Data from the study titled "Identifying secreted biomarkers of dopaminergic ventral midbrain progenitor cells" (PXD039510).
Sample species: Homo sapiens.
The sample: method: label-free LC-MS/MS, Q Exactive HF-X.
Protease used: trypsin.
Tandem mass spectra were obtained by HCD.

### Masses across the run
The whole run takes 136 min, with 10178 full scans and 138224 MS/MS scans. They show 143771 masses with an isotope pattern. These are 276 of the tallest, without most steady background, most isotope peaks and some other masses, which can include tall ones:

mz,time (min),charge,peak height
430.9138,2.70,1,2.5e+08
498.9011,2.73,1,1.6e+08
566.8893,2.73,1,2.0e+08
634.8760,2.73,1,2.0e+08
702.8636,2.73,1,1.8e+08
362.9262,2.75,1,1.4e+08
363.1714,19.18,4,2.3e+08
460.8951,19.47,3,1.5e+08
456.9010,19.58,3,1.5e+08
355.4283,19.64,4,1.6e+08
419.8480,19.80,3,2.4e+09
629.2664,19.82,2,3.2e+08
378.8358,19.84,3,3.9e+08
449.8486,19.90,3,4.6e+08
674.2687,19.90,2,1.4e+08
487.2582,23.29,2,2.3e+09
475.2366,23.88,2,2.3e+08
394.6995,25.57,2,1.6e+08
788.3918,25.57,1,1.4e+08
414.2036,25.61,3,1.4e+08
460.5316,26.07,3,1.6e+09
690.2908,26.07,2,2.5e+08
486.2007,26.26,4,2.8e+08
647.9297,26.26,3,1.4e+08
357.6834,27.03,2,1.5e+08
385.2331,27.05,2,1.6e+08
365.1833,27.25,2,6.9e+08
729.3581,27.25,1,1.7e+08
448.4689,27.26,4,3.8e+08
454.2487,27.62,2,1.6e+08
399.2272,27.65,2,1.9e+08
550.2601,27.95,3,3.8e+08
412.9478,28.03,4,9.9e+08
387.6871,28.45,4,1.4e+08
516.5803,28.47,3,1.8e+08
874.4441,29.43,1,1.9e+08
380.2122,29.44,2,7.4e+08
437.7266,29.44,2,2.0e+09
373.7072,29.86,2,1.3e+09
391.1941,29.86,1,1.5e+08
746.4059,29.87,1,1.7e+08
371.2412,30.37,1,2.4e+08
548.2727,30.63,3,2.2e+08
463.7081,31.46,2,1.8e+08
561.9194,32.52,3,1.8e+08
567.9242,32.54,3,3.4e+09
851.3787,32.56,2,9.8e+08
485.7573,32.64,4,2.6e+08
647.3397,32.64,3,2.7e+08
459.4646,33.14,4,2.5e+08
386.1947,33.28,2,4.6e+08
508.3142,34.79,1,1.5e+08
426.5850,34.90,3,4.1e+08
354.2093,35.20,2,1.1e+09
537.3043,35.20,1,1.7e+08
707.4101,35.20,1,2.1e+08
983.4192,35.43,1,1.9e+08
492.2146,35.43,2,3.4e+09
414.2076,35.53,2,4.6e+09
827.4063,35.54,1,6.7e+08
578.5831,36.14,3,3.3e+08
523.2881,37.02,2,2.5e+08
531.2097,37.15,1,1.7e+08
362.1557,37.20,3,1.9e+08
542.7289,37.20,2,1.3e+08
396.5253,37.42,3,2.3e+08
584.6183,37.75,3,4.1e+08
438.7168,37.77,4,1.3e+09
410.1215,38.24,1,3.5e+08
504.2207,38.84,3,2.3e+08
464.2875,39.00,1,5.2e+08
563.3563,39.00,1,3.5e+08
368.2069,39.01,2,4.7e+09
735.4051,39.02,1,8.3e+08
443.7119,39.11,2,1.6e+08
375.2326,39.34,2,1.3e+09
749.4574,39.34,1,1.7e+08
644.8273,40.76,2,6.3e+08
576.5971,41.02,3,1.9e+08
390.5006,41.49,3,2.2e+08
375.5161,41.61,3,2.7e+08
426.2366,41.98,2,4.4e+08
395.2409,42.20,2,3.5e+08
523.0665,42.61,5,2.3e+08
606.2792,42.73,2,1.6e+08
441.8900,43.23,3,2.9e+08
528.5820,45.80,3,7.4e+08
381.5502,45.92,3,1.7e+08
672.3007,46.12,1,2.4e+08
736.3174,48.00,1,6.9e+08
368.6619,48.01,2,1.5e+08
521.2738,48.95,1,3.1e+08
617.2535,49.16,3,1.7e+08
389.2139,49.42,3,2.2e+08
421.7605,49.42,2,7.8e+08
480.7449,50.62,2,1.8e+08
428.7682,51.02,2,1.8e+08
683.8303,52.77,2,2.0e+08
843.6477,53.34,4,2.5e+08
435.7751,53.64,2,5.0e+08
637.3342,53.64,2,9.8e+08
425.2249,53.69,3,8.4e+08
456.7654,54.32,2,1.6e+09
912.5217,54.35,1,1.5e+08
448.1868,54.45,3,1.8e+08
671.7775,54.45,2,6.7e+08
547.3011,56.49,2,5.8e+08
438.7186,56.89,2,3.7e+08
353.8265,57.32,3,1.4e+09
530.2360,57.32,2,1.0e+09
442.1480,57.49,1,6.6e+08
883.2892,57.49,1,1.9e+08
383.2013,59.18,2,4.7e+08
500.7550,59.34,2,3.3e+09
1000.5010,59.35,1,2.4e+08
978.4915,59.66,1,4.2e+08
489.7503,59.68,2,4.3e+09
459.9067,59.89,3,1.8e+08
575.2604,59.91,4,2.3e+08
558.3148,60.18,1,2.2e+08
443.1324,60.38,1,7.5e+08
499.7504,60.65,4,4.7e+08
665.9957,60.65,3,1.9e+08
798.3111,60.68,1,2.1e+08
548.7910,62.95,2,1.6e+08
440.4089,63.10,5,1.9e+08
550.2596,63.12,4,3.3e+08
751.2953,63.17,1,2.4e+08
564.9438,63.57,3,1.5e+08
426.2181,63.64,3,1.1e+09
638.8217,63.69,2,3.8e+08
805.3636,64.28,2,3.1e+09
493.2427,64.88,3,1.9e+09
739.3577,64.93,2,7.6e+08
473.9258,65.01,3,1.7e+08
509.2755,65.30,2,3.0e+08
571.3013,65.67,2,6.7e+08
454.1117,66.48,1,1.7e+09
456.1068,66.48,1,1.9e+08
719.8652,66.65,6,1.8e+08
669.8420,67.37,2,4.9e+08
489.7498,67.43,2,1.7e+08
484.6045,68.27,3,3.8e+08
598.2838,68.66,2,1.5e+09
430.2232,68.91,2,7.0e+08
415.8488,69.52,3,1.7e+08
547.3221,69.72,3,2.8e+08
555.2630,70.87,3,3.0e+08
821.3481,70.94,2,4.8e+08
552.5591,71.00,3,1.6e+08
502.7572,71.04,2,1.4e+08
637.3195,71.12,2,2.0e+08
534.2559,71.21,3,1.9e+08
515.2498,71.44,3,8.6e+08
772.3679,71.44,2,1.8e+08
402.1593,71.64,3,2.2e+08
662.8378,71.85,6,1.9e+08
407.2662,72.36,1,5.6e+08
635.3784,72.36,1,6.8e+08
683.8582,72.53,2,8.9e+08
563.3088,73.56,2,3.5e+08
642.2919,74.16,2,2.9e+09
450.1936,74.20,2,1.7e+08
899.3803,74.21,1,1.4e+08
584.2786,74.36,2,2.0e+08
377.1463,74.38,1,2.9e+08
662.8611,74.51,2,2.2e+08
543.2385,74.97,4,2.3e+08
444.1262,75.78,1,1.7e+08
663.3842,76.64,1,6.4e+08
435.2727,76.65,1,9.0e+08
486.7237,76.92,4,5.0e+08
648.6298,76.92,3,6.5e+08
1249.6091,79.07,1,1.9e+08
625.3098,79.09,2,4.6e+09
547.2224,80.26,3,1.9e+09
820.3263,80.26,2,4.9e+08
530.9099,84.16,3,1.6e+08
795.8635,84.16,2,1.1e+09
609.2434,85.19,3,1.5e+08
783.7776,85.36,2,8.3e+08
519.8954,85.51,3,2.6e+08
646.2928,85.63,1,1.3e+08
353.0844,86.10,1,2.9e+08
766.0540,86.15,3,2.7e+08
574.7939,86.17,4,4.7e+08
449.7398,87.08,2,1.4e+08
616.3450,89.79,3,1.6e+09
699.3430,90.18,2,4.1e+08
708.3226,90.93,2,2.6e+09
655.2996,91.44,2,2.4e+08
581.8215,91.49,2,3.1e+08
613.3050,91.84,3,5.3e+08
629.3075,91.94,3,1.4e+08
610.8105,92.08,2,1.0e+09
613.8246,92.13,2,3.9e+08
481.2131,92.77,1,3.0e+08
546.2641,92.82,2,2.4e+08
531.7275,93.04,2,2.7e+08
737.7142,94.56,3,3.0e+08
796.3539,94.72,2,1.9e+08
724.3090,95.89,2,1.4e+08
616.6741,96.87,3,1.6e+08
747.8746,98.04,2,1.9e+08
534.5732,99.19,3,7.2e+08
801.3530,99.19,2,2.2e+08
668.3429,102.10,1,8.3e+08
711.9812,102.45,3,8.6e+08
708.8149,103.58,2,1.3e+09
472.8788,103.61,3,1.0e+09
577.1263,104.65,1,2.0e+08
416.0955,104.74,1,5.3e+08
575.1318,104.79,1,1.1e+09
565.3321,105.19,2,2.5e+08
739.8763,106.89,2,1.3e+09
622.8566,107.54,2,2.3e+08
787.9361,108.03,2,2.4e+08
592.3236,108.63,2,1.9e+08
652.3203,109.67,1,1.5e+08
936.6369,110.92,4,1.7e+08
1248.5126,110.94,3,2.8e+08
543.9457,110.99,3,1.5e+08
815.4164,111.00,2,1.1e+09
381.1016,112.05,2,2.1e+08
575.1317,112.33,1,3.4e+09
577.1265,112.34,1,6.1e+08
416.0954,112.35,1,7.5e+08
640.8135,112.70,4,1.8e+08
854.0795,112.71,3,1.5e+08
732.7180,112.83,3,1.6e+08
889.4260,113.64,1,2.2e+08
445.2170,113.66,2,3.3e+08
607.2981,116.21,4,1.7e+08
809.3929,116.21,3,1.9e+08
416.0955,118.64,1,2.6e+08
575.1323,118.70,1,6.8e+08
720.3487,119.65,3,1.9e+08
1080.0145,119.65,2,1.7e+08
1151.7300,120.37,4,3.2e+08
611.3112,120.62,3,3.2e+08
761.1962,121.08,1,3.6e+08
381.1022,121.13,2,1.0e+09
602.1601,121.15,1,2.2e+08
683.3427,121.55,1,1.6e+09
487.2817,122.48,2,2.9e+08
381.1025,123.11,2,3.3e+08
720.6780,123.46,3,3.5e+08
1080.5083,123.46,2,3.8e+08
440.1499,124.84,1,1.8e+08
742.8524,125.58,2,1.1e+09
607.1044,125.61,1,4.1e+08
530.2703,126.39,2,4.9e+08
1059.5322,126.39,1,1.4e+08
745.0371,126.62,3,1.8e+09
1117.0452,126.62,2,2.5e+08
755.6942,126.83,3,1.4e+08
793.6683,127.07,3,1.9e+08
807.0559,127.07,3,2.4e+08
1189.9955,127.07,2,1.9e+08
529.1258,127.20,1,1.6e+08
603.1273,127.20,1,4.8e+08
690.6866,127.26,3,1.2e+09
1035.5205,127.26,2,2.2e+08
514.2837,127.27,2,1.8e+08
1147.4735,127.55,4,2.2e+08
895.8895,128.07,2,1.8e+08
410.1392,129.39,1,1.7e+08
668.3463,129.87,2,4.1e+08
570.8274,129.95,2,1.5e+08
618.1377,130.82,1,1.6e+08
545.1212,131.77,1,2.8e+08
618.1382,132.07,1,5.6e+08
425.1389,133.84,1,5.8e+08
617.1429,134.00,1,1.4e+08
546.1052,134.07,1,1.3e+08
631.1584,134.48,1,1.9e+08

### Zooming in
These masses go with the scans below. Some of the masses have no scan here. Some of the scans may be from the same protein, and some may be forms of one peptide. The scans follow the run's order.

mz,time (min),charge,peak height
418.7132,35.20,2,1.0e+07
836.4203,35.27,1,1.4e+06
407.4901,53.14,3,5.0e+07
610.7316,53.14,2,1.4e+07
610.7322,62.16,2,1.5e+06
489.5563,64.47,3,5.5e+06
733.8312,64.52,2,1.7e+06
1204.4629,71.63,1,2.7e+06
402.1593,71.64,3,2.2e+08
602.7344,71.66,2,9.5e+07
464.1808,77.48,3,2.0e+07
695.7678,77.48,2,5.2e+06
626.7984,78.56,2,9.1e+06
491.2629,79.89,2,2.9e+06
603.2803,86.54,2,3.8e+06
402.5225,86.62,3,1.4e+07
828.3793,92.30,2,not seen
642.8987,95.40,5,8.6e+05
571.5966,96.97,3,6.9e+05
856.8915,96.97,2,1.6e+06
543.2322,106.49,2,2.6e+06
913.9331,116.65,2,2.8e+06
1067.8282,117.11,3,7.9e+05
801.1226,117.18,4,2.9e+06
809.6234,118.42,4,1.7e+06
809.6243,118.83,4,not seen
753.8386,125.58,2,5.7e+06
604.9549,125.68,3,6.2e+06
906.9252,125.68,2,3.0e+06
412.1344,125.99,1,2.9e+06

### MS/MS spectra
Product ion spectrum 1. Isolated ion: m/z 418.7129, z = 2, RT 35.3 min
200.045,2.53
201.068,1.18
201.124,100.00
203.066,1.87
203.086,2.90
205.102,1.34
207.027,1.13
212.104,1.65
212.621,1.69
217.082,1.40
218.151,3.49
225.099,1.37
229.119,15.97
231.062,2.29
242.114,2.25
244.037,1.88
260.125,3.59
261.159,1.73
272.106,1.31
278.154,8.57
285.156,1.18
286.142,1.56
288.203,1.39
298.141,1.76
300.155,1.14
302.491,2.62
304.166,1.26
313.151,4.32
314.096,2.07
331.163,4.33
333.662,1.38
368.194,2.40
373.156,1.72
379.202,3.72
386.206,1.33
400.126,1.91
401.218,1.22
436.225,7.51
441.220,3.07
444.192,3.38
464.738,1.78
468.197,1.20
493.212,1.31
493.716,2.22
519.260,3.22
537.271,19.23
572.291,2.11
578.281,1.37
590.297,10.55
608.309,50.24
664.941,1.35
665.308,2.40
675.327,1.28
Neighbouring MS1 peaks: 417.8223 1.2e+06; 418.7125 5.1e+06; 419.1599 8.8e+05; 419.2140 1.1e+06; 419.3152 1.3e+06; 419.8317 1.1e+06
Explained peaks: 201.124 is a2, 229.119 is b2, 242.114 is int TGT-H2O, 260.125 is int TGT, 278.154 is y2, 300.155 is b3, 331.163 is int ATGT, 379.202 is y3, 436.225 is y4, 519.260 is y5-H2O, 537.271 is y5, 590.297 is y6-H2O, 608.309 is y6
Ranking:
1) DLATGTMK	very high
From: Hemopexin (HPX, P02790)

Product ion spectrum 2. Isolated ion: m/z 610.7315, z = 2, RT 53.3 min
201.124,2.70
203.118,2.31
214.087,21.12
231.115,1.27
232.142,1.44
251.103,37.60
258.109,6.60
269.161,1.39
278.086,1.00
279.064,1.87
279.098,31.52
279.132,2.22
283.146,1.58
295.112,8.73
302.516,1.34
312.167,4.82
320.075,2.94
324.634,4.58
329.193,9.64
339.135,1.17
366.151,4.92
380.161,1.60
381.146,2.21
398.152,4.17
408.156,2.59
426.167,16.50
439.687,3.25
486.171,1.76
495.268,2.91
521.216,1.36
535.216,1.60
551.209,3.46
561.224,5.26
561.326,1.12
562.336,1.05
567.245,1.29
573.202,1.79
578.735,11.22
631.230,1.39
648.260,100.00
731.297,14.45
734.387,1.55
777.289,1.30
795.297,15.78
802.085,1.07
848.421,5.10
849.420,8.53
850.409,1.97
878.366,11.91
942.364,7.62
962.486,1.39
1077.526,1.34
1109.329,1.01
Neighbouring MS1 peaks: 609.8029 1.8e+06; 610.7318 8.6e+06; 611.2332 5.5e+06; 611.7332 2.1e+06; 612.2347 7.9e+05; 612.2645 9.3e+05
Explained peaks: 232.142 is y2, 251.103 is a2, 279.098 is b2, 295.112 is int FM(+15.99), 312.167 is y3-NH3, 320.075 is int PC(+119.00), 324.634 is y5 2+, 329.193 is y3, 366.151 is y6-CH4SO 2+, 398.152 is y6 2+, 408.156 is b3-H2O, 426.167 is b3, 551.209 is y4, 573.202 is b4, 578.735 is precursor-CH4SO 2+, 631.230 is y5-NH3, 648.260 is y5, 731.297 is y6-CH4SO, 795.297 is y6, 878.366 is y7-CH4SO, 942.364 is y7
Ranking:
1) DYFM(+15.99)PC(+119.00)PGR	high
From: Hemopexin (HPX, P02790)

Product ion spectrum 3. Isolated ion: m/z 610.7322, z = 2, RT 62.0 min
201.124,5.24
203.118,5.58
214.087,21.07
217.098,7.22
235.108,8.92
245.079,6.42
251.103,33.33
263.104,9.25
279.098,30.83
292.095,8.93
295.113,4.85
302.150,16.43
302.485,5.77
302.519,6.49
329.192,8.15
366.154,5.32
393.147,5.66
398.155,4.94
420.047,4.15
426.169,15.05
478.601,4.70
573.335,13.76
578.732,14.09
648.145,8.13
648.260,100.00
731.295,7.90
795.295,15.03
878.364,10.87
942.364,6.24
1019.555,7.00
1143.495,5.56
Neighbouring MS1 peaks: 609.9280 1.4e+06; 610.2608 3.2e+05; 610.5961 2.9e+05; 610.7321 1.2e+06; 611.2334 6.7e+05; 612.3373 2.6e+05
Same precursor as scan 2, but 9 min later. Shared peaks include scan 2's b2, b3, y3, y5, y6, y6 2+ and y7.
Explained peaks: 251.103 is a2, 279.098 is b2, 295.113 is int FM(+15.99), 329.192 is y3, 366.154 is y6-CH4SO 2+, 398.155 is y6 2+, 426.169 is b3, 578.732 is precursor-CH4SO 2+, 648.260 is y5, 731.295 is y6-CH4SO, 795.295 is y6, 878.364 is y7-CH4SO, 942.364 is y7
Ranking:
1) DYFM(+15.99)PC(+119.00)PGR	high
From: Hemopexin (HPX, P02790)

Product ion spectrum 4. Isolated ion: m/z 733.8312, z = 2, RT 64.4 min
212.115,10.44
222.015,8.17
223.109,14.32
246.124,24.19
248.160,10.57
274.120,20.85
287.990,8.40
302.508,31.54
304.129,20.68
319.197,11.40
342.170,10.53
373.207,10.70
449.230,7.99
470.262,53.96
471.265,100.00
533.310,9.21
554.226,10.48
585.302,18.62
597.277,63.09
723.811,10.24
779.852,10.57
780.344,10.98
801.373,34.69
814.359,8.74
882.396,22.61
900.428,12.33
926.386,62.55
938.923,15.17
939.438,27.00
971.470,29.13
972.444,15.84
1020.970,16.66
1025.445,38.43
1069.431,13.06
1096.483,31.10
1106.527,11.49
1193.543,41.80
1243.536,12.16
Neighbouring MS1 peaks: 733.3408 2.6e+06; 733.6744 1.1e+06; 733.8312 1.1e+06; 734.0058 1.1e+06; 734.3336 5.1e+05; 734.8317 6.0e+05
Explained peaks: 246.124 is a2, 274.120 is b2, 533.310 is y5, 597.277 is y11 2+, 926.386 is y8, 1025.445 is y9, 1096.483 is y10, 1193.543 is y11
Ranking:
1) SWPAVGNC(+119.00)SSALR	very low
From: Hemopexin (HPX, P02790), if the peptide is right

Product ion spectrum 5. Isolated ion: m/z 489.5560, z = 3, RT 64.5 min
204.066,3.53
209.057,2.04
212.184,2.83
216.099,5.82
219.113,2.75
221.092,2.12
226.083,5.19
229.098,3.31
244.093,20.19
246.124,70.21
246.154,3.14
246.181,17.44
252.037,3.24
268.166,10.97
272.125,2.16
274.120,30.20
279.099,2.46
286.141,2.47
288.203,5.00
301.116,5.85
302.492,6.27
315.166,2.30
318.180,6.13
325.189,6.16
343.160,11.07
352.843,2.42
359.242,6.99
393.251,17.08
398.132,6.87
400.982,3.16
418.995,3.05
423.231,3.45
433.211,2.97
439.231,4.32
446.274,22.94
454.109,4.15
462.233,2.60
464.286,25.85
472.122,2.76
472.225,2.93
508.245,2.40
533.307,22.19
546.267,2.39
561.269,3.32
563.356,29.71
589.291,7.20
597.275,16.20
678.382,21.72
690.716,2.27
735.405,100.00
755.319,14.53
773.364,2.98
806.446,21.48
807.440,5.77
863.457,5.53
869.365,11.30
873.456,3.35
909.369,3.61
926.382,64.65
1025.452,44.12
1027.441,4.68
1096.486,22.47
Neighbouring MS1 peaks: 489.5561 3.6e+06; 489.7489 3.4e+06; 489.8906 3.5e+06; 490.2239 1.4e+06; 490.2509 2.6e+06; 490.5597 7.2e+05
Explained peaks: 246.124 is a2, 268.166 is int PAV, 274.120 is b2, 288.203 is y2, 325.189 is int PAVG, 359.242 is y3, 439.231 is int PAVGN, 446.274 is y4, 533.307 is y5, 597.275 is y11 2+, 755.319 is y6, 869.365 is y7, 926.382 is y8, 1025.452 is y9, 1096.486 is y10
Ranking:
1) SWPAVGNC(+119.00)SSALR	high
From: Hemopexin (HPX, P02790)

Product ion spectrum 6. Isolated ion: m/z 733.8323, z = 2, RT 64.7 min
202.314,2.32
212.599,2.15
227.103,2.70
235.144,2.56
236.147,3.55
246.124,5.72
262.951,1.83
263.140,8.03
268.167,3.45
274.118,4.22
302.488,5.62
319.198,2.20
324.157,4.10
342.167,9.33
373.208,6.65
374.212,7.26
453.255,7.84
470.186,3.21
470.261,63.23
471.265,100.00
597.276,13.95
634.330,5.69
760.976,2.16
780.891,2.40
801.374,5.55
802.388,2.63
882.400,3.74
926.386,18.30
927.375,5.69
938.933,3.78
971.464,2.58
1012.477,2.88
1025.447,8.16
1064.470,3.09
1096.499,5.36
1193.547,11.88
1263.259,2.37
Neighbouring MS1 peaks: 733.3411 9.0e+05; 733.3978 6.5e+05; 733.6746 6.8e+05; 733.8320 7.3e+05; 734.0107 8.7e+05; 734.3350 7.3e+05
Explained peaks: 246.124 is a2, 274.118 is b2, 597.276 is y11 2+, 926.386 is y8, 1025.447 is y9, 1096.499 is y10, 1193.547 is y11
Ranking:
1) SWPAVGNC(+119.00)SSALR	very low
From: Hemopexin (HPX, P02790), if the peptide is right

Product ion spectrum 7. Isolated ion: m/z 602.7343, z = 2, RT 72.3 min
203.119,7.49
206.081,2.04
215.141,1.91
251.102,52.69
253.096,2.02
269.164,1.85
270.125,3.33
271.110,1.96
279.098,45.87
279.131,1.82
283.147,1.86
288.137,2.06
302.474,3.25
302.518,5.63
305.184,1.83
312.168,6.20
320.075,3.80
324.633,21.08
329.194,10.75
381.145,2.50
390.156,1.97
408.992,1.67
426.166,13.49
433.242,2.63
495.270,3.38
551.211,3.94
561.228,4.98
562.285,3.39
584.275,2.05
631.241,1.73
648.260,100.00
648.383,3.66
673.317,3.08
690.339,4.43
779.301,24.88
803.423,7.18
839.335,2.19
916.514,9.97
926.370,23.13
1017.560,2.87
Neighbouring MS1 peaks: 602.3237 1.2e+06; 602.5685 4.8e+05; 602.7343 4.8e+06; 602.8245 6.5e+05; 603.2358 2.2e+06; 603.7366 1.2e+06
Compared with scan 2, the neutral mass is about 15.99 Da lighter. The peaks in common include that scan's b2, b3, y3, y4, y5 and y5 2+. Shifted by that mass, divided by the ion's charge: that scan's y6 to 779.301, y6 2+ to 390.156, y7 to 926.370.
Explained peaks: 251.102 is a2, 279.098 is b2, 312.168 is y3-NH3, 320.075 is int PC(+119.00), 324.633 is y5 2+, 329.194 is y3, 390.156 is y6 2+, 426.166 is b3, 551.211 is y4, 631.241 is y5-NH3, 648.260 is y5, 779.301 is y6, 926.370 is y7
Ranking:
1) DYFMPC(+119.00)PGR	high
From: Hemopexin (HPX, P02790)

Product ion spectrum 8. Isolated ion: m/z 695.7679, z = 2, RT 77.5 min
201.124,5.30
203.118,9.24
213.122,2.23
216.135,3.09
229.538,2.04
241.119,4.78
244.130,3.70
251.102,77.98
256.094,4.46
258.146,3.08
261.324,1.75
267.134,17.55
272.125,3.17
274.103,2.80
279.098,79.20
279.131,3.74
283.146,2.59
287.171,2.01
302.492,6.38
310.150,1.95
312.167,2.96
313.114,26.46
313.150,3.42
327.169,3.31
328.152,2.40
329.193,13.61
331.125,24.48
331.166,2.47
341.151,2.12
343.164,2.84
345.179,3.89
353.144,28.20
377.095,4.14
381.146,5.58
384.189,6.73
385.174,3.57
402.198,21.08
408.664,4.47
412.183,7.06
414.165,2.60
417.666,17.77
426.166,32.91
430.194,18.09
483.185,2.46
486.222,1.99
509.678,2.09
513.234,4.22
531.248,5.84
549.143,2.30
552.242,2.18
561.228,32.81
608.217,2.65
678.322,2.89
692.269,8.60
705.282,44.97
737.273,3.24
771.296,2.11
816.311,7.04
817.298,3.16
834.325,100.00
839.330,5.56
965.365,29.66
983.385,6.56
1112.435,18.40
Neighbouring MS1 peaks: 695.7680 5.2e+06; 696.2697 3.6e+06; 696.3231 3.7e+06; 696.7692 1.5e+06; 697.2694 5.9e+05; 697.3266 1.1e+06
Relative to scan 7, this peptide measures about 186.07 Da heavier. Recurring here: that scan's b2, b3 and y3. Moved by the same mass, divided by the ion's charge: that scan's y4 to 737.273, y5 to 834.325, y5 2+ to 417.666, y6 to 965.365, y6 2+ to 483.185.
Explained peaks: 251.102 is a2, 279.098 is b2, 312.167 is y3-NH3, 329.193 is y3, 417.666 is y5 2+, 426.166 is b3, 483.185 is y6 2+, 737.273 is y4, 817.298 is y5-NH3, 834.325 is y5, 965.365 is y6, 1112.435 is y7
Ranking:
1) DYFMPC(+305.07)PGR	high
From: Hemopexin (HPX, P02790)

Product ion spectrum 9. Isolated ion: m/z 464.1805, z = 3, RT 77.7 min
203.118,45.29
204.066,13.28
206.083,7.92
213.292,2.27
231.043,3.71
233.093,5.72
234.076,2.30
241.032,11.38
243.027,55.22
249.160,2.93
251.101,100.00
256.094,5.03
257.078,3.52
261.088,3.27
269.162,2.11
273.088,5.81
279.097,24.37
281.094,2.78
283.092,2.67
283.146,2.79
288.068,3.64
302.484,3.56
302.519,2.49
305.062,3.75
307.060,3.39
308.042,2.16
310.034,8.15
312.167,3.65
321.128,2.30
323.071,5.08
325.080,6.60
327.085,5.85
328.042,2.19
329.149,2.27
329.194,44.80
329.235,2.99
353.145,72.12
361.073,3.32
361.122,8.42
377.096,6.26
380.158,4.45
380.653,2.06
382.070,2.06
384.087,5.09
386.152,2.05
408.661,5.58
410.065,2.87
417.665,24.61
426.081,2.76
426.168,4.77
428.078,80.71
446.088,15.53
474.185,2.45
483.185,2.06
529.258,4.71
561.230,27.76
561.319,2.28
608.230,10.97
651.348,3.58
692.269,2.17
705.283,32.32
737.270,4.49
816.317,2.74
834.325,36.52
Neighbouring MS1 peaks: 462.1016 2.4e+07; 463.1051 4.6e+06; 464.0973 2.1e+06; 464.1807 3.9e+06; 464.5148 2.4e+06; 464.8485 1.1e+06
The same neutral mass as scan 8, at another charge and at about the same time. Recurring here: scan 8's b2, b3, y3, y4, y5, y5 2+ and y6 2+.
Explained peaks: 251.101 is a2, 261.088 is b2-H2O, 279.097 is b2, 312.167 is y3-NH3, 329.194 is y3, 417.665 is y5 2+, 426.168 is b3, 483.185 is y6 2+, 737.270 is y4, 834.325 is y5
Ranking:
1) DYFMPC(+305.07)PGR	high
From: Hemopexin (HPX, P02790)

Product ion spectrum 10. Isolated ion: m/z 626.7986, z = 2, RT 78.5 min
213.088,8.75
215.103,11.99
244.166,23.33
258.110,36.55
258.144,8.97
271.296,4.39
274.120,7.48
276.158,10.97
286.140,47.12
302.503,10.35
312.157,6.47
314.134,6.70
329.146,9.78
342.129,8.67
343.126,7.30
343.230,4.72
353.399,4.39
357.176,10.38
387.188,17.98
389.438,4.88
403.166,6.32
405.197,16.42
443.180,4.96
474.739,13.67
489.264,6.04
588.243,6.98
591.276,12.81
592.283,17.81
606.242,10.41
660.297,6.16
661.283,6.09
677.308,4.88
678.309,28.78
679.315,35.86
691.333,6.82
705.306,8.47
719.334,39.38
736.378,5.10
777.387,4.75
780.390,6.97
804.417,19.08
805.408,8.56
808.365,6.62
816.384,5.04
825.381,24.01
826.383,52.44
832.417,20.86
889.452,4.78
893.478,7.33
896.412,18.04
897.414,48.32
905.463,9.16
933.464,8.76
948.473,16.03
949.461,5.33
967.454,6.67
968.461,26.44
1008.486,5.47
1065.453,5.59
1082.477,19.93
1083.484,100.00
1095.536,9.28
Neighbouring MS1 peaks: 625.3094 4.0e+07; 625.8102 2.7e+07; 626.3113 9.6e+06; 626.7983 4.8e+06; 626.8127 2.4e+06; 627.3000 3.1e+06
Explained peaks: 258.110 is int DAA, 258.144 is a3, 276.158 is y2, 286.140 is b3, 357.176 is b4, 387.188 is y3-H2O, 405.197 is y3, 591.276 is y4, 660.297 is y5-H2O, 661.283 is y5-NH3, 678.309 is y5, 825.381 is y6, 896.412 is y7, 967.454 is y8, 1065.453 is y9-NH3, 1082.477 is y9
Ranking:
1) AVDAAFSWEEK	very high
From: Hemopexin (HPX, P02790)

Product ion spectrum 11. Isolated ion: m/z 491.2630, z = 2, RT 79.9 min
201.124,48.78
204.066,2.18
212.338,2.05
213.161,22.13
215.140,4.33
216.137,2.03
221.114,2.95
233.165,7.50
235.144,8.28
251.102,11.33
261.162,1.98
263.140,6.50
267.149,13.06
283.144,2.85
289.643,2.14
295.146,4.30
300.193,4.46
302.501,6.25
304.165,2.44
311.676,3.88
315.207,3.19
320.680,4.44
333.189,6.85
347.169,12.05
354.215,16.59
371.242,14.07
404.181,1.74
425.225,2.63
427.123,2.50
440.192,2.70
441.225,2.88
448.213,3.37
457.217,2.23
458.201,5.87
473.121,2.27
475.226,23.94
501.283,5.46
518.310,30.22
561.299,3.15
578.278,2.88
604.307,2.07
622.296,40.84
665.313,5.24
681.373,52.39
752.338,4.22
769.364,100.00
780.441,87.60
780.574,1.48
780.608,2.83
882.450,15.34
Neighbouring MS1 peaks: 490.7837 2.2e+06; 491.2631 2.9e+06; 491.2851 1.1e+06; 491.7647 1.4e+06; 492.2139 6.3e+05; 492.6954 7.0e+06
Explained peaks: 213.161 is b2, 347.169 is y3, 457.217 is y4-H2O, 458.201 is y4-NH3, 475.226 is y4, 622.296 is y5, 752.338 is y6-NH3, 769.364 is y6, 882.450 is y7
Ranking:
1) VLFFQGDR	very high
From: Hemopexin (HPX, P02790)

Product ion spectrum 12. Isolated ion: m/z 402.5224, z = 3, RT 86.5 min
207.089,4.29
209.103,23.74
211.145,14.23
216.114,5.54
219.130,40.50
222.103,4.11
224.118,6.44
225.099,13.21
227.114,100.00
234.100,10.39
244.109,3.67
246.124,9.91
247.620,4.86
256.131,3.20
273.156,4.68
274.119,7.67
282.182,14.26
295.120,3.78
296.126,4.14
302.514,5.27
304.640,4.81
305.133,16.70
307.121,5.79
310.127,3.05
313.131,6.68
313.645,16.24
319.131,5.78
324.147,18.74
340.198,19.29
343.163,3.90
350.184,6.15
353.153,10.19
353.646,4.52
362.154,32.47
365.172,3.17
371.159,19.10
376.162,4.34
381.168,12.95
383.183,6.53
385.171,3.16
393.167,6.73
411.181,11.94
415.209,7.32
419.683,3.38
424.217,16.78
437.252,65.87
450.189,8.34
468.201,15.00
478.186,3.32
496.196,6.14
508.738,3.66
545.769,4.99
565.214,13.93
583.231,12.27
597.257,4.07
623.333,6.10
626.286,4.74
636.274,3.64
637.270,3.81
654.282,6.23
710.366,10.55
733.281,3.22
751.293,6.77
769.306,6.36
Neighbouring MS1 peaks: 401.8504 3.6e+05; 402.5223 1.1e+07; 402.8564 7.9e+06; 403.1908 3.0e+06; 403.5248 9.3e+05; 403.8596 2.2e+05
Explained peaks: 207.089 is int HS-H2O, 209.103 is y2-H2O, 211.145 is int PI, 216.114 is int GW-CO, 219.130 is y4 2+, 225.099 is int HS, 227.114 is y2, 244.109 is int GW, 246.124 is int SW-CO, 274.119 is int SW, 282.182 is int PIA, 324.147 is int WH, 340.198 is y3, 381.168 is int GWH, 393.167 is int WHS-H2O, 411.181 is int WHS, 415.209 is y7-H2O 2+, 424.217 is y7 2+, 437.252 is y4, 468.201 is a4, 478.186 is b4-H2O, 496.196 is b4, 545.769 is y9 2+, 565.214 is b5-H2O, 583.231 is b5, 597.257 is int WHSW, 623.333 is y5, 710.366 is y6, 751.293 is b6-H2O, 769.306 is b6
Ranking:
1) DGWHSWPIAH	very high
From: Hemopexin (HPX, P02790)

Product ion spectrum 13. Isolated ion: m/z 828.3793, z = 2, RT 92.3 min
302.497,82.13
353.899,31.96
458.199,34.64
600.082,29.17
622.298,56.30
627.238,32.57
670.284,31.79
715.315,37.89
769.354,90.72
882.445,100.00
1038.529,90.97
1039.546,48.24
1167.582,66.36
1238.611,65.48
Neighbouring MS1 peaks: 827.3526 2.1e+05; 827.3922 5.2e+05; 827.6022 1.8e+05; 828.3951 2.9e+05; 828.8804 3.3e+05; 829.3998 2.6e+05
Against scan 11, the neutral mass is about 674.23 Da heavier. Shared peaks include that scan's y5, y6 and y7.
Explained peaks: 458.199 is y4-NH3, 622.298 is y5, 769.354 is y6, 882.445 is y7, 1038.529 is y9, 1167.582 is y10, 1238.611 is y11
Ranking:
1) EC(+57.02)QAEGVLFFQGDR	high
From: Hemopexin (HPX, P02790)

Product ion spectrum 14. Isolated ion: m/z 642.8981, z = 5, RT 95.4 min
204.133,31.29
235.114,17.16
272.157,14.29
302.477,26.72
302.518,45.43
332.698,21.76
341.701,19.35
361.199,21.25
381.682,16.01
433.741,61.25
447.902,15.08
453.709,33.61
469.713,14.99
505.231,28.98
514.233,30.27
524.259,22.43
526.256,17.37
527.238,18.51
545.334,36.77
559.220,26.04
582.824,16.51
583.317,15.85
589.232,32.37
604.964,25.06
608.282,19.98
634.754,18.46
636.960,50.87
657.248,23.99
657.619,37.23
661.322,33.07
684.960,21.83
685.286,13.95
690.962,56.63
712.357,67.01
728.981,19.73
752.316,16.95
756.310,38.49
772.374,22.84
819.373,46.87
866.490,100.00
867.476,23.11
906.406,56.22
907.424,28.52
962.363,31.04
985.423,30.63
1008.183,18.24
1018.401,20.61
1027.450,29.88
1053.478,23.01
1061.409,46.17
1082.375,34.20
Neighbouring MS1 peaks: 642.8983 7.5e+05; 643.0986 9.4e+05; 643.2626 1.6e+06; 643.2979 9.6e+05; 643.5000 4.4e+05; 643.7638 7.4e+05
Explained peaks: 272.157 is int LSA, 361.199 is y2, 381.682 is y5 2+, 453.709 is y7 2+, 469.713 is b8-H2O 2+, 505.231 is b9-H2O 2+, 514.233 is b9 2+, 524.259 is y3, 527.238 is y8 2+, 608.282 is b17 3+, 657.248 is b5, 661.322 is y4, 690.962 is y18 3+, 756.310 is b6, 819.373 is y6, 906.406 is y7, 985.423 is y17 2+, 1027.450 is b9, 1053.478 is y8
Ranking:
1) C(+119.00)SPHLVLSALTSDNHGATYAFSGTHYWR	very low
From: Hemopexin (HPX, P02790), if the peptide is right

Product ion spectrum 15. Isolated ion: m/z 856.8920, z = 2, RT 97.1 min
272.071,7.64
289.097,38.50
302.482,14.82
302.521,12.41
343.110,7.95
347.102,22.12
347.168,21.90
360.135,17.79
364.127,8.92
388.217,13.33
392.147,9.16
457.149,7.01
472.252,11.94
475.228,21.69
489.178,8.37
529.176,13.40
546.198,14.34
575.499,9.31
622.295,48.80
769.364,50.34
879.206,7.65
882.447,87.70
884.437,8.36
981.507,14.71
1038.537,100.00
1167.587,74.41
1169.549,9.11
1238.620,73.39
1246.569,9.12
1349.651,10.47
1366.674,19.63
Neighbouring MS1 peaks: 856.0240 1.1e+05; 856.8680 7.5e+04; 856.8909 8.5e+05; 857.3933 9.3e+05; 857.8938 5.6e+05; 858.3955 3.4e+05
Against scan 13, this peptide measures about 57.03 Da heavier. The peaks in common include scan 13's y5, y6, y7, y9, y10 and y11.
Explained peaks: 289.097 is int C(+57.02)Q, 347.102 is b3, 347.168 is y3, 360.135 is int C(+57.02)QA, 457.149 is b4-H2O, 475.228 is y4, 489.178 is int EC(+57.02)QA, 529.176 is b5-NH3, 546.198 is b5, 622.295 is y5, 769.364 is y6, 882.447 is y7, 981.507 is y8, 1038.537 is y9, 1167.587 is y10, 1238.620 is y11, 1349.651 is y12-NH3, 1366.674 is y12
Ranking:
1) GEC(+57.02)QAEGVLFFQGDR	very high
From: Hemopexin (HPX, P02790)

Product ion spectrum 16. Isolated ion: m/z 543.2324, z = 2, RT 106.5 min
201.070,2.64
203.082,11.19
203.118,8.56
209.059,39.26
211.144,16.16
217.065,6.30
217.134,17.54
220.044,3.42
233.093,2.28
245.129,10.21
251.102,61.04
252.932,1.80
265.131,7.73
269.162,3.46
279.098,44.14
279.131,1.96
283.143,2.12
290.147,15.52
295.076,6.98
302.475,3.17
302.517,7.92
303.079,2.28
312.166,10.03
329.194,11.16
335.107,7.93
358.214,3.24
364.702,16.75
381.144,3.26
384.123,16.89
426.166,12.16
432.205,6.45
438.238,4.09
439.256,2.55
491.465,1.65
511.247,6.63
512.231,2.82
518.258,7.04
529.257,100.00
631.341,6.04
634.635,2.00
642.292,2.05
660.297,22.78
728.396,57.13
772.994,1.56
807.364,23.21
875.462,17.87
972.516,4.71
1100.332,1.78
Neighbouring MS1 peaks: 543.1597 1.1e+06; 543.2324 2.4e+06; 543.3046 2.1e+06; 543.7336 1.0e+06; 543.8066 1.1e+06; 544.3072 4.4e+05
Against scan 7, the neutral mass is about 119.00 Da lighter. Shared peaks include that scan's b2, b3 and y3. Shifted by that mass, divided by the ion's charge: scan 7's y4 to 432.205, y5 to 529.257, y5 2+ to 265.131, y6 to 660.297, y7 to 807.364.
Explained peaks: 201.070 is int PC, 251.102 is a2, 265.131 is y5 2+, 279.098 is b2, 312.166 is y3-NH3, 329.194 is y3, 426.166 is b3, 432.205 is y4, 512.231 is y5-NH3, 529.257 is y5, 660.297 is y6, 807.364 is y7
Ranking:
1) DYFMPCPGR	very high
From: Hemopexin (HPX, P02790)

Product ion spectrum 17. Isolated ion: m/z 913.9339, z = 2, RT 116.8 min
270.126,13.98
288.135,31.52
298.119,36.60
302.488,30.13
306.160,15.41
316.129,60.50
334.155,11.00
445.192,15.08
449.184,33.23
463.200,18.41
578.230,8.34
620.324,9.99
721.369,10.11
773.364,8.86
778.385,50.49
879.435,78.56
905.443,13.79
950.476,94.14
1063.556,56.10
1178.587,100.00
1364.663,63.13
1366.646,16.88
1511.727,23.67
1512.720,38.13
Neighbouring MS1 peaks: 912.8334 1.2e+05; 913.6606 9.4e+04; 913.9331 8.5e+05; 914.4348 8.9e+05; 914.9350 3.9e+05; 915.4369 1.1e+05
Explained peaks: 288.135 is a2, 298.119 is b2-H2O, 306.160 is int WF-CO, 316.129 is b2, 334.155 is int WF, 445.192 is b3-H2O, 449.184 is int FWD, 463.200 is b3, 620.324 is y4, 721.369 is y5, 778.385 is y6, 879.435 is y7, 950.476 is y8, 1063.556 is y9, 1178.587 is y10, 1364.663 is y11, 1511.727 is y12, 1512.720 is y12 iso1
Ranking:
1) EWFWDLATGTMK(+57.02)ER	moderate
2) EWFWDLATGTM(+57.02)KER	very low
From: Hemopexin (HPX, P02790), if the peptide is right

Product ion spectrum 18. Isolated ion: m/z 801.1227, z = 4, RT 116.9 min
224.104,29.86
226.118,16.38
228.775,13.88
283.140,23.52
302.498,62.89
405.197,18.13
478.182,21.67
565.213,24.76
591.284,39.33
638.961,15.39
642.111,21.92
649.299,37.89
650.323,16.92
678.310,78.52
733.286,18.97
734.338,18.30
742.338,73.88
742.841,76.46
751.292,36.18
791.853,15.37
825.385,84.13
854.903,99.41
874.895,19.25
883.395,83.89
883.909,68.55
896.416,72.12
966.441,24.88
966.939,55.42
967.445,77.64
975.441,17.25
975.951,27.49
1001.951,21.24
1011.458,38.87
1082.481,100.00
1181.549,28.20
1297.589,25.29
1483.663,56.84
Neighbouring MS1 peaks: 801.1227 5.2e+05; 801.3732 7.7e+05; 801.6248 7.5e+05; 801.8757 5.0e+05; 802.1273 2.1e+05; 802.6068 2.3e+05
Against scan 10, the neutral mass is about 1948.88 Da heavier. Recurring here: that scan's y3, y4, y5, y6, y7, y8 and y9.
Explained peaks: 226.118 is int PQ, 283.140 is int PQG, 405.197 is y3, 478.182 is b4, 565.213 is b5, 591.284 is y4, 649.299 is b11 2+, 678.310 is y5, 733.286 is b6-H2O, 742.338 is b12 2+, 742.841 is b12 2+ iso1, 751.292 is b6, 825.385 is y6, 854.903 is b14 2+, 874.895 is b15-NH3 2+, 883.395 is b15 2+, 896.416 is y7, 966.441 is b17-H2O 2+, 966.939 is b17-NH3 2+, 967.445 is y8, 975.441 is b17 2+, 1001.951 is b18-H2O 2+, 1082.481 is y9, 1181.549 is y10, 1297.589 is b11, 1483.663 is b12
Ranking:
1) D(-18.01)GWHSWPIAHQWPQGPSAVDAAFSWEEK	moderate
2) DGWHS(-18.01)WPIAHQWPQGPSAVDAAFSWEEK	very low
From: Hemopexin (HPX, P02790)

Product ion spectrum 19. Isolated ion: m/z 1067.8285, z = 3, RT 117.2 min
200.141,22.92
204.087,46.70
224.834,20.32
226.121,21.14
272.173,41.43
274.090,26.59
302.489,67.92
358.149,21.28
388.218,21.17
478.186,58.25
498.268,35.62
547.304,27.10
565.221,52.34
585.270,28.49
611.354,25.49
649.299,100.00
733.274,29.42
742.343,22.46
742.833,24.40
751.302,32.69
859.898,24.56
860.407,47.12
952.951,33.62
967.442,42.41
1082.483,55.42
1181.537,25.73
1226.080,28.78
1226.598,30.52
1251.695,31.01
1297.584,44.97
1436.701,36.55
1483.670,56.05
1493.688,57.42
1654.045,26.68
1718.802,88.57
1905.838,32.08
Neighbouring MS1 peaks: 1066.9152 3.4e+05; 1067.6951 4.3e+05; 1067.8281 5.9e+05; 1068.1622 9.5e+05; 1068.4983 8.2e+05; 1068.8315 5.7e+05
Explained peaks: 226.121 is int PQ, 478.186 is b4, 547.304 is int PIAHQ, 565.221 is b5, 585.270 is b10 2+, 649.299 is b11 2+, 733.274 is b6-H2O, 742.343 is b12 2+, 751.302 is b6, 859.898 is y16 2+, 860.407 is y16 2+ iso1, 952.951 is y17 2+, 967.442 is y8, 1082.483 is y9, 1181.537 is y10, 1226.080 is y22 2+, 1297.584 is b11, 1483.670 is b12, 1493.688 is y14, 1718.802 is y16
Ranking:
1) D(-18.01)GWHSWPIAHQWPQGPSAVDAAFSWEEK	very low
From: Hemopexin (HPX, P02790), if the peptide is right

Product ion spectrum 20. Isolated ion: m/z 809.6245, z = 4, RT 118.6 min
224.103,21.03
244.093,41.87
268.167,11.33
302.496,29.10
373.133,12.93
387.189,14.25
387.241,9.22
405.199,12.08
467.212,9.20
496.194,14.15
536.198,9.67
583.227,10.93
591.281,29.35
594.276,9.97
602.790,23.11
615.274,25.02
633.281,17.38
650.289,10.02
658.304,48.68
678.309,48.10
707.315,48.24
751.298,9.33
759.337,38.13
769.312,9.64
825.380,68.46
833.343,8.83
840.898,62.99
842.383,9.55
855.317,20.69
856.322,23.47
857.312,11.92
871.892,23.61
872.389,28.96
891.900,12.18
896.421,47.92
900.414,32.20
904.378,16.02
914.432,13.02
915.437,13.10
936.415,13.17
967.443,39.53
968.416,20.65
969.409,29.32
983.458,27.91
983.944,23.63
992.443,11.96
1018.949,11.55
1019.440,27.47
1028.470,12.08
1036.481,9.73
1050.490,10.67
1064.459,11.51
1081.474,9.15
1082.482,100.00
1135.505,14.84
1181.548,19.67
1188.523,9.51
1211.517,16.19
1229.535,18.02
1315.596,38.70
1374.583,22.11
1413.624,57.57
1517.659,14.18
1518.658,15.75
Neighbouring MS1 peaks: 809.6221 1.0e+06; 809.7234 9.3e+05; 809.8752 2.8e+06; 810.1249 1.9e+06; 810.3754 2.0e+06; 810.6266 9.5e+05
Against scan 10, the neutral mass is about 1982.89 Da heavier. The peaks in common include scan 10's y3, y4, y5, y6, y7, y8 and y9.
Explained peaks: 387.189 is y3-H2O, 405.199 is y3, 496.194 is b4, 583.227 is b5, 591.281 is y4, 594.276 is b10 2+, 658.304 is b11 2+, 678.309 is y5, 751.298 is b6-H2O, 759.337 is b12 2+, 769.312 is b6, 825.380 is y6, 871.892 is b14 2+, 872.389 is b14 2+ iso1, 891.900 is b15-NH3 2+, 896.421 is y7, 900.414 is b15 2+, 967.443 is y8, 983.458 is b17-H2O 2+, 983.944 is b17-NH3 2+, 992.443 is b17 2+, 1018.949 is b18-H2O 2+, 1019.440 is b18-NH3 2+, 1050.490 is b9, 1064.459 is y9-H2O, 1082.482 is y9, 1181.548 is y10, 1315.596 is b11, 1517.659 is b12, 1518.658 is b12 iso1
Ranking:
1) DGWHSWPIAHQW(+15.99)PQGPSAVDAAFSWEEK	high
From: Hemopexin (HPX, P02790)

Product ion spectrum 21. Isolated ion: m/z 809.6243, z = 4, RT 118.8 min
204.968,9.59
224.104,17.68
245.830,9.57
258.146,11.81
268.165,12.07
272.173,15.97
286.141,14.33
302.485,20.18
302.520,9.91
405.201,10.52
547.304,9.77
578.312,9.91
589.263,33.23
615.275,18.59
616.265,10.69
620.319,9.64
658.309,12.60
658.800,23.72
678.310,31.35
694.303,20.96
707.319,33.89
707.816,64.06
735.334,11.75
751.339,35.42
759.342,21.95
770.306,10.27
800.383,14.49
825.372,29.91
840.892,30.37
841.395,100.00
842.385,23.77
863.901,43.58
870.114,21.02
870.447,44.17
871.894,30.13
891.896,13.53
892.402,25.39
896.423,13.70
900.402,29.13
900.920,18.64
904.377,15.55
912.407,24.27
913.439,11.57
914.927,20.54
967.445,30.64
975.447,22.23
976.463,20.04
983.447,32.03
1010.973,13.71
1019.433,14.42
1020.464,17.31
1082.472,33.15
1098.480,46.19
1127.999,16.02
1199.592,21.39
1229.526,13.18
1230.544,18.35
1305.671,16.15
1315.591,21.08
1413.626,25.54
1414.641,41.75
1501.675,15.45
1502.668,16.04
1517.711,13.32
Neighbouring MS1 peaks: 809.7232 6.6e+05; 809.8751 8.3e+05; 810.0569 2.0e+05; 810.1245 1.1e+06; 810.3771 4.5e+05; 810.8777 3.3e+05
Explained peaks: 258.146 is y2-H2O, 286.141 is int AVD, 405.201 is y3, 658.309 is b11 2+, 678.310 is y5, 751.339 is b12 2+, 825.372 is y6, 871.894 is b14 2+, 891.896 is b15-NH3 2+, 892.402 is b15-NH3 2+ iso1, 896.423 is y7, 900.402 is b15 2+, 967.445 is y8, 983.447 is b17-H2O 2+, 1019.433 is b18-NH3 2+, 1082.472 is y9, 1315.591 is b11, 1501.675 is b12, 1502.668 is b12 iso1
Ranking:
1) DGWHSWPIAHQWP(+15.99)QGPSAVDAAFSWEEK	very low
2) DGWHSWPIAHQWPQGPSAVDAAFSW(+15.99)EEK	very low
3) DGWHSWPIAHQWPQGP(+15.99)SAVDAAFSWEEK	very low
From: Hemopexin (HPX, P02790), if the peptide is right

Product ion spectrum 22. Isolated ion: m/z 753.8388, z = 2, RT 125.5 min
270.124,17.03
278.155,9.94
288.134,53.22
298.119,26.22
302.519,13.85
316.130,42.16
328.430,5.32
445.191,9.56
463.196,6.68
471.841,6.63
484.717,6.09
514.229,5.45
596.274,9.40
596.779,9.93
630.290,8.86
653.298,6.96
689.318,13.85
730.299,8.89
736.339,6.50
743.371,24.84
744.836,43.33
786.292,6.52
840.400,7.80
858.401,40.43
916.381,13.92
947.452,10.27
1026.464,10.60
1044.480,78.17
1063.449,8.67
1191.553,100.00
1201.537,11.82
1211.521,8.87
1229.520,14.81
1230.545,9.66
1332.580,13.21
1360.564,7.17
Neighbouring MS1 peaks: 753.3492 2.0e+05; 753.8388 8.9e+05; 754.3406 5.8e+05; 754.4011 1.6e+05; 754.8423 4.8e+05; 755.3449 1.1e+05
Explained peaks: 278.155 is y2, 288.134 is a2, 298.119 is b2-H2O, 316.130 is b2, 445.191 is b3-H2O, 463.196 is b3, 514.229 is y9-NH3 2+, 596.274 is y10 2+, 596.779 is y10 2+ iso1, 689.318 is y11 2+, 744.836 is precursor-H2O 2+, 786.292 is b5, 840.400 is y8-H2O, 858.401 is y8, 1026.464 is y9-H2O, 1044.480 is y9, 1191.553 is y10, 1201.537 is a10, 1211.521 is b10-H2O, 1229.520 is b10, 1360.564 is b11
Ranking:
1) EWFWDLATGTMK with a sodium ion in place of a proton (+21.982 Da) (unlocalised)	high
From: Hemopexin (HPX, P02790)

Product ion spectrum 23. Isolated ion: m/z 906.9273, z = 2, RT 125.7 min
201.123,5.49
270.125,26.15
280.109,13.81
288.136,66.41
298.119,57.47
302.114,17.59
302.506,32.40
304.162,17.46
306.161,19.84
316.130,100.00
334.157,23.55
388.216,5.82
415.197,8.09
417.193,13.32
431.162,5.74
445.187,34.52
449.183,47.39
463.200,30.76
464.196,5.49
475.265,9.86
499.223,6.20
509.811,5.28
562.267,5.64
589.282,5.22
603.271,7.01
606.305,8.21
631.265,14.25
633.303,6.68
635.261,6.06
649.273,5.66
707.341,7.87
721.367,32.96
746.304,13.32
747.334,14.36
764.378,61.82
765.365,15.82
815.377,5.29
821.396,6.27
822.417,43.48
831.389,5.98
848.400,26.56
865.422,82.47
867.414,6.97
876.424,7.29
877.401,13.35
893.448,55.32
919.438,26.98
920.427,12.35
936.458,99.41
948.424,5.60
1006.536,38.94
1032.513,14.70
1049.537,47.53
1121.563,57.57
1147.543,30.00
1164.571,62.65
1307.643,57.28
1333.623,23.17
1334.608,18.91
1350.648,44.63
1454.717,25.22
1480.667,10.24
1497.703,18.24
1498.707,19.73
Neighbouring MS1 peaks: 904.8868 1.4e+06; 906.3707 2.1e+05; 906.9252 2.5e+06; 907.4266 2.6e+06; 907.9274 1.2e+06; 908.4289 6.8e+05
Compared with scan 22, the neutral mass is about 306.18 Da heavier. The peaks in common include that scan's b2 and b3. Moved by the same mass: scan 22's y8 to 1164.571 (y10 here), y9 to 1350.648 (y11 here), y10 to 1497.703 (y12 here).
Explained peaks: 288.136 is a2, 298.119 is b2-H2O, 302.114 is int WD, 304.162 is y2, 306.161 is int WF-CO, 316.130 is b2, 334.157 is int WF, 415.197 is int WDL, 445.187 is b3-H2O, 449.183 is int FWD, 463.200 is b3, 475.265 is y3, 562.267 is int FWDL, 589.282 is y4-NH3, 606.305 is y4, 631.265 is b4-H2O, 635.261 is int WFWD, 649.273 is b4, 707.341 is y5, 746.304 is b5-H2O, 747.334 is y6-NH3, 764.378 is y6, 848.400 is y7-NH3, 865.422 is y7, 877.401 is b6, 919.438 is y8-NH3, 920.427 is a7, 936.458 is y8, 948.424 is b7, 1032.513 is y9-NH3, 1049.537 is y9, 1147.543 is y10-NH3, 1164.571 is y10, 1333.623 is y11-NH3, 1350.648 is y11, 1480.667 is y12-NH3, 1497.703 is y12, 1498.707 is y12 iso1
Ranking:
1) EWFWDLATGTMK(+43.01)ER	high
From: Hemopexin (HPX, P02790)

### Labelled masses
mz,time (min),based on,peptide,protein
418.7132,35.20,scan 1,DLATGTMK,HPX
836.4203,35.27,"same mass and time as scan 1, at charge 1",DLATGTMK,HPX
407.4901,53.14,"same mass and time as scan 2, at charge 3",DYFM(+15.99)PC(+119.00)PGR,HPX
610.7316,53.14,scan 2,DYFM(+15.99)PC(+119.00)PGR,HPX
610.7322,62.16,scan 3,DYFM(+15.99)PC(+119.00)PGR,HPX
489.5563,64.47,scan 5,SWPAVGNC(+119.00)SSALR,HPX
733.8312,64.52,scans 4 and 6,SWPAVGNC(+119.00)SSALR (only a guess),"HPX, if the peptide is right"
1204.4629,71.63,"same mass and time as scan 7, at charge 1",DYFMPC(+119.00)PGR,HPX
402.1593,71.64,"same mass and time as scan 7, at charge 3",DYFMPC(+119.00)PGR,HPX
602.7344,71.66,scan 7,DYFMPC(+119.00)PGR,HPX
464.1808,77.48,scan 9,DYFMPC(+305.07)PGR,HPX
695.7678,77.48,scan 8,DYFMPC(+305.07)PGR,HPX
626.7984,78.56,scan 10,AVDAAFSWEEK,HPX
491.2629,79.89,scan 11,VLFFQGDR,HPX
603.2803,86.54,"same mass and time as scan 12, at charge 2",DGWHSWPIAH,HPX
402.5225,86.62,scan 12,DGWHSWPIAH,HPX
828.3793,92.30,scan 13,EC(+57.02)QAEGVLFFQGDR,HPX
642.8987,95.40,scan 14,C(+119.00)SPHLVLSALTSDNHGATYAFSGTHYWR (only a guess),"HPX, if the peptide is right"
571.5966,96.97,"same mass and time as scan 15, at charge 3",GEC(+57.02)QAEGVLFFQGDR,HPX
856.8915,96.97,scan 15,GEC(+57.02)QAEGVLFFQGDR,HPX
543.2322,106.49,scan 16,DYFMPCPGR,HPX
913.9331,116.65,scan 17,EWFWDLATGTMK(+57.02)ER (uncertain),"HPX, if the peptide is right"
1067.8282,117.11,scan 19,D(-18.01)GWHSWPIAHQWPQGPSAVDAAFSWEEK (only a guess),"HPX, if the peptide is right"
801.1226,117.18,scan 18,D(-18.01)GWHSWPIAHQWPQGPSAVDAAFSWEEK (site uncertain),HPX
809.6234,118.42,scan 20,DGWHSWPIAHQW(+15.99)PQGPSAVDAAFSWEEK,HPX
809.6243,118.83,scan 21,DGWHSWPIAHQWP(+15.99)QGPSAVDAAFSWEEK (only a guess),"HPX, if the peptide is right"
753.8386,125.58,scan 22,"EWFWDLATGTMK plus a sodium ion in place of a proton (+21.982 Da), site not determined",HPX
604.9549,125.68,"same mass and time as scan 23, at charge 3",EWFWDLATGTMK(+43.01)ER,HPX
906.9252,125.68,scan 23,EWFWDLATGTMK(+43.01)ER,HPX
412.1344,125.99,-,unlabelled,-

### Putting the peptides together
- Scans 1, 2, 3, 5, 7, 8, 9, 10, 11, 12, 13, 15, 16, 18, 20, 22 and 23: 11 peptides of Hemopexin (HPX, P02790). These scans cover residues 152-193, 226-234 and 290-317 of its 462 residues. Scans 4, 6, 14, 17, 19 and 21 may belong here too.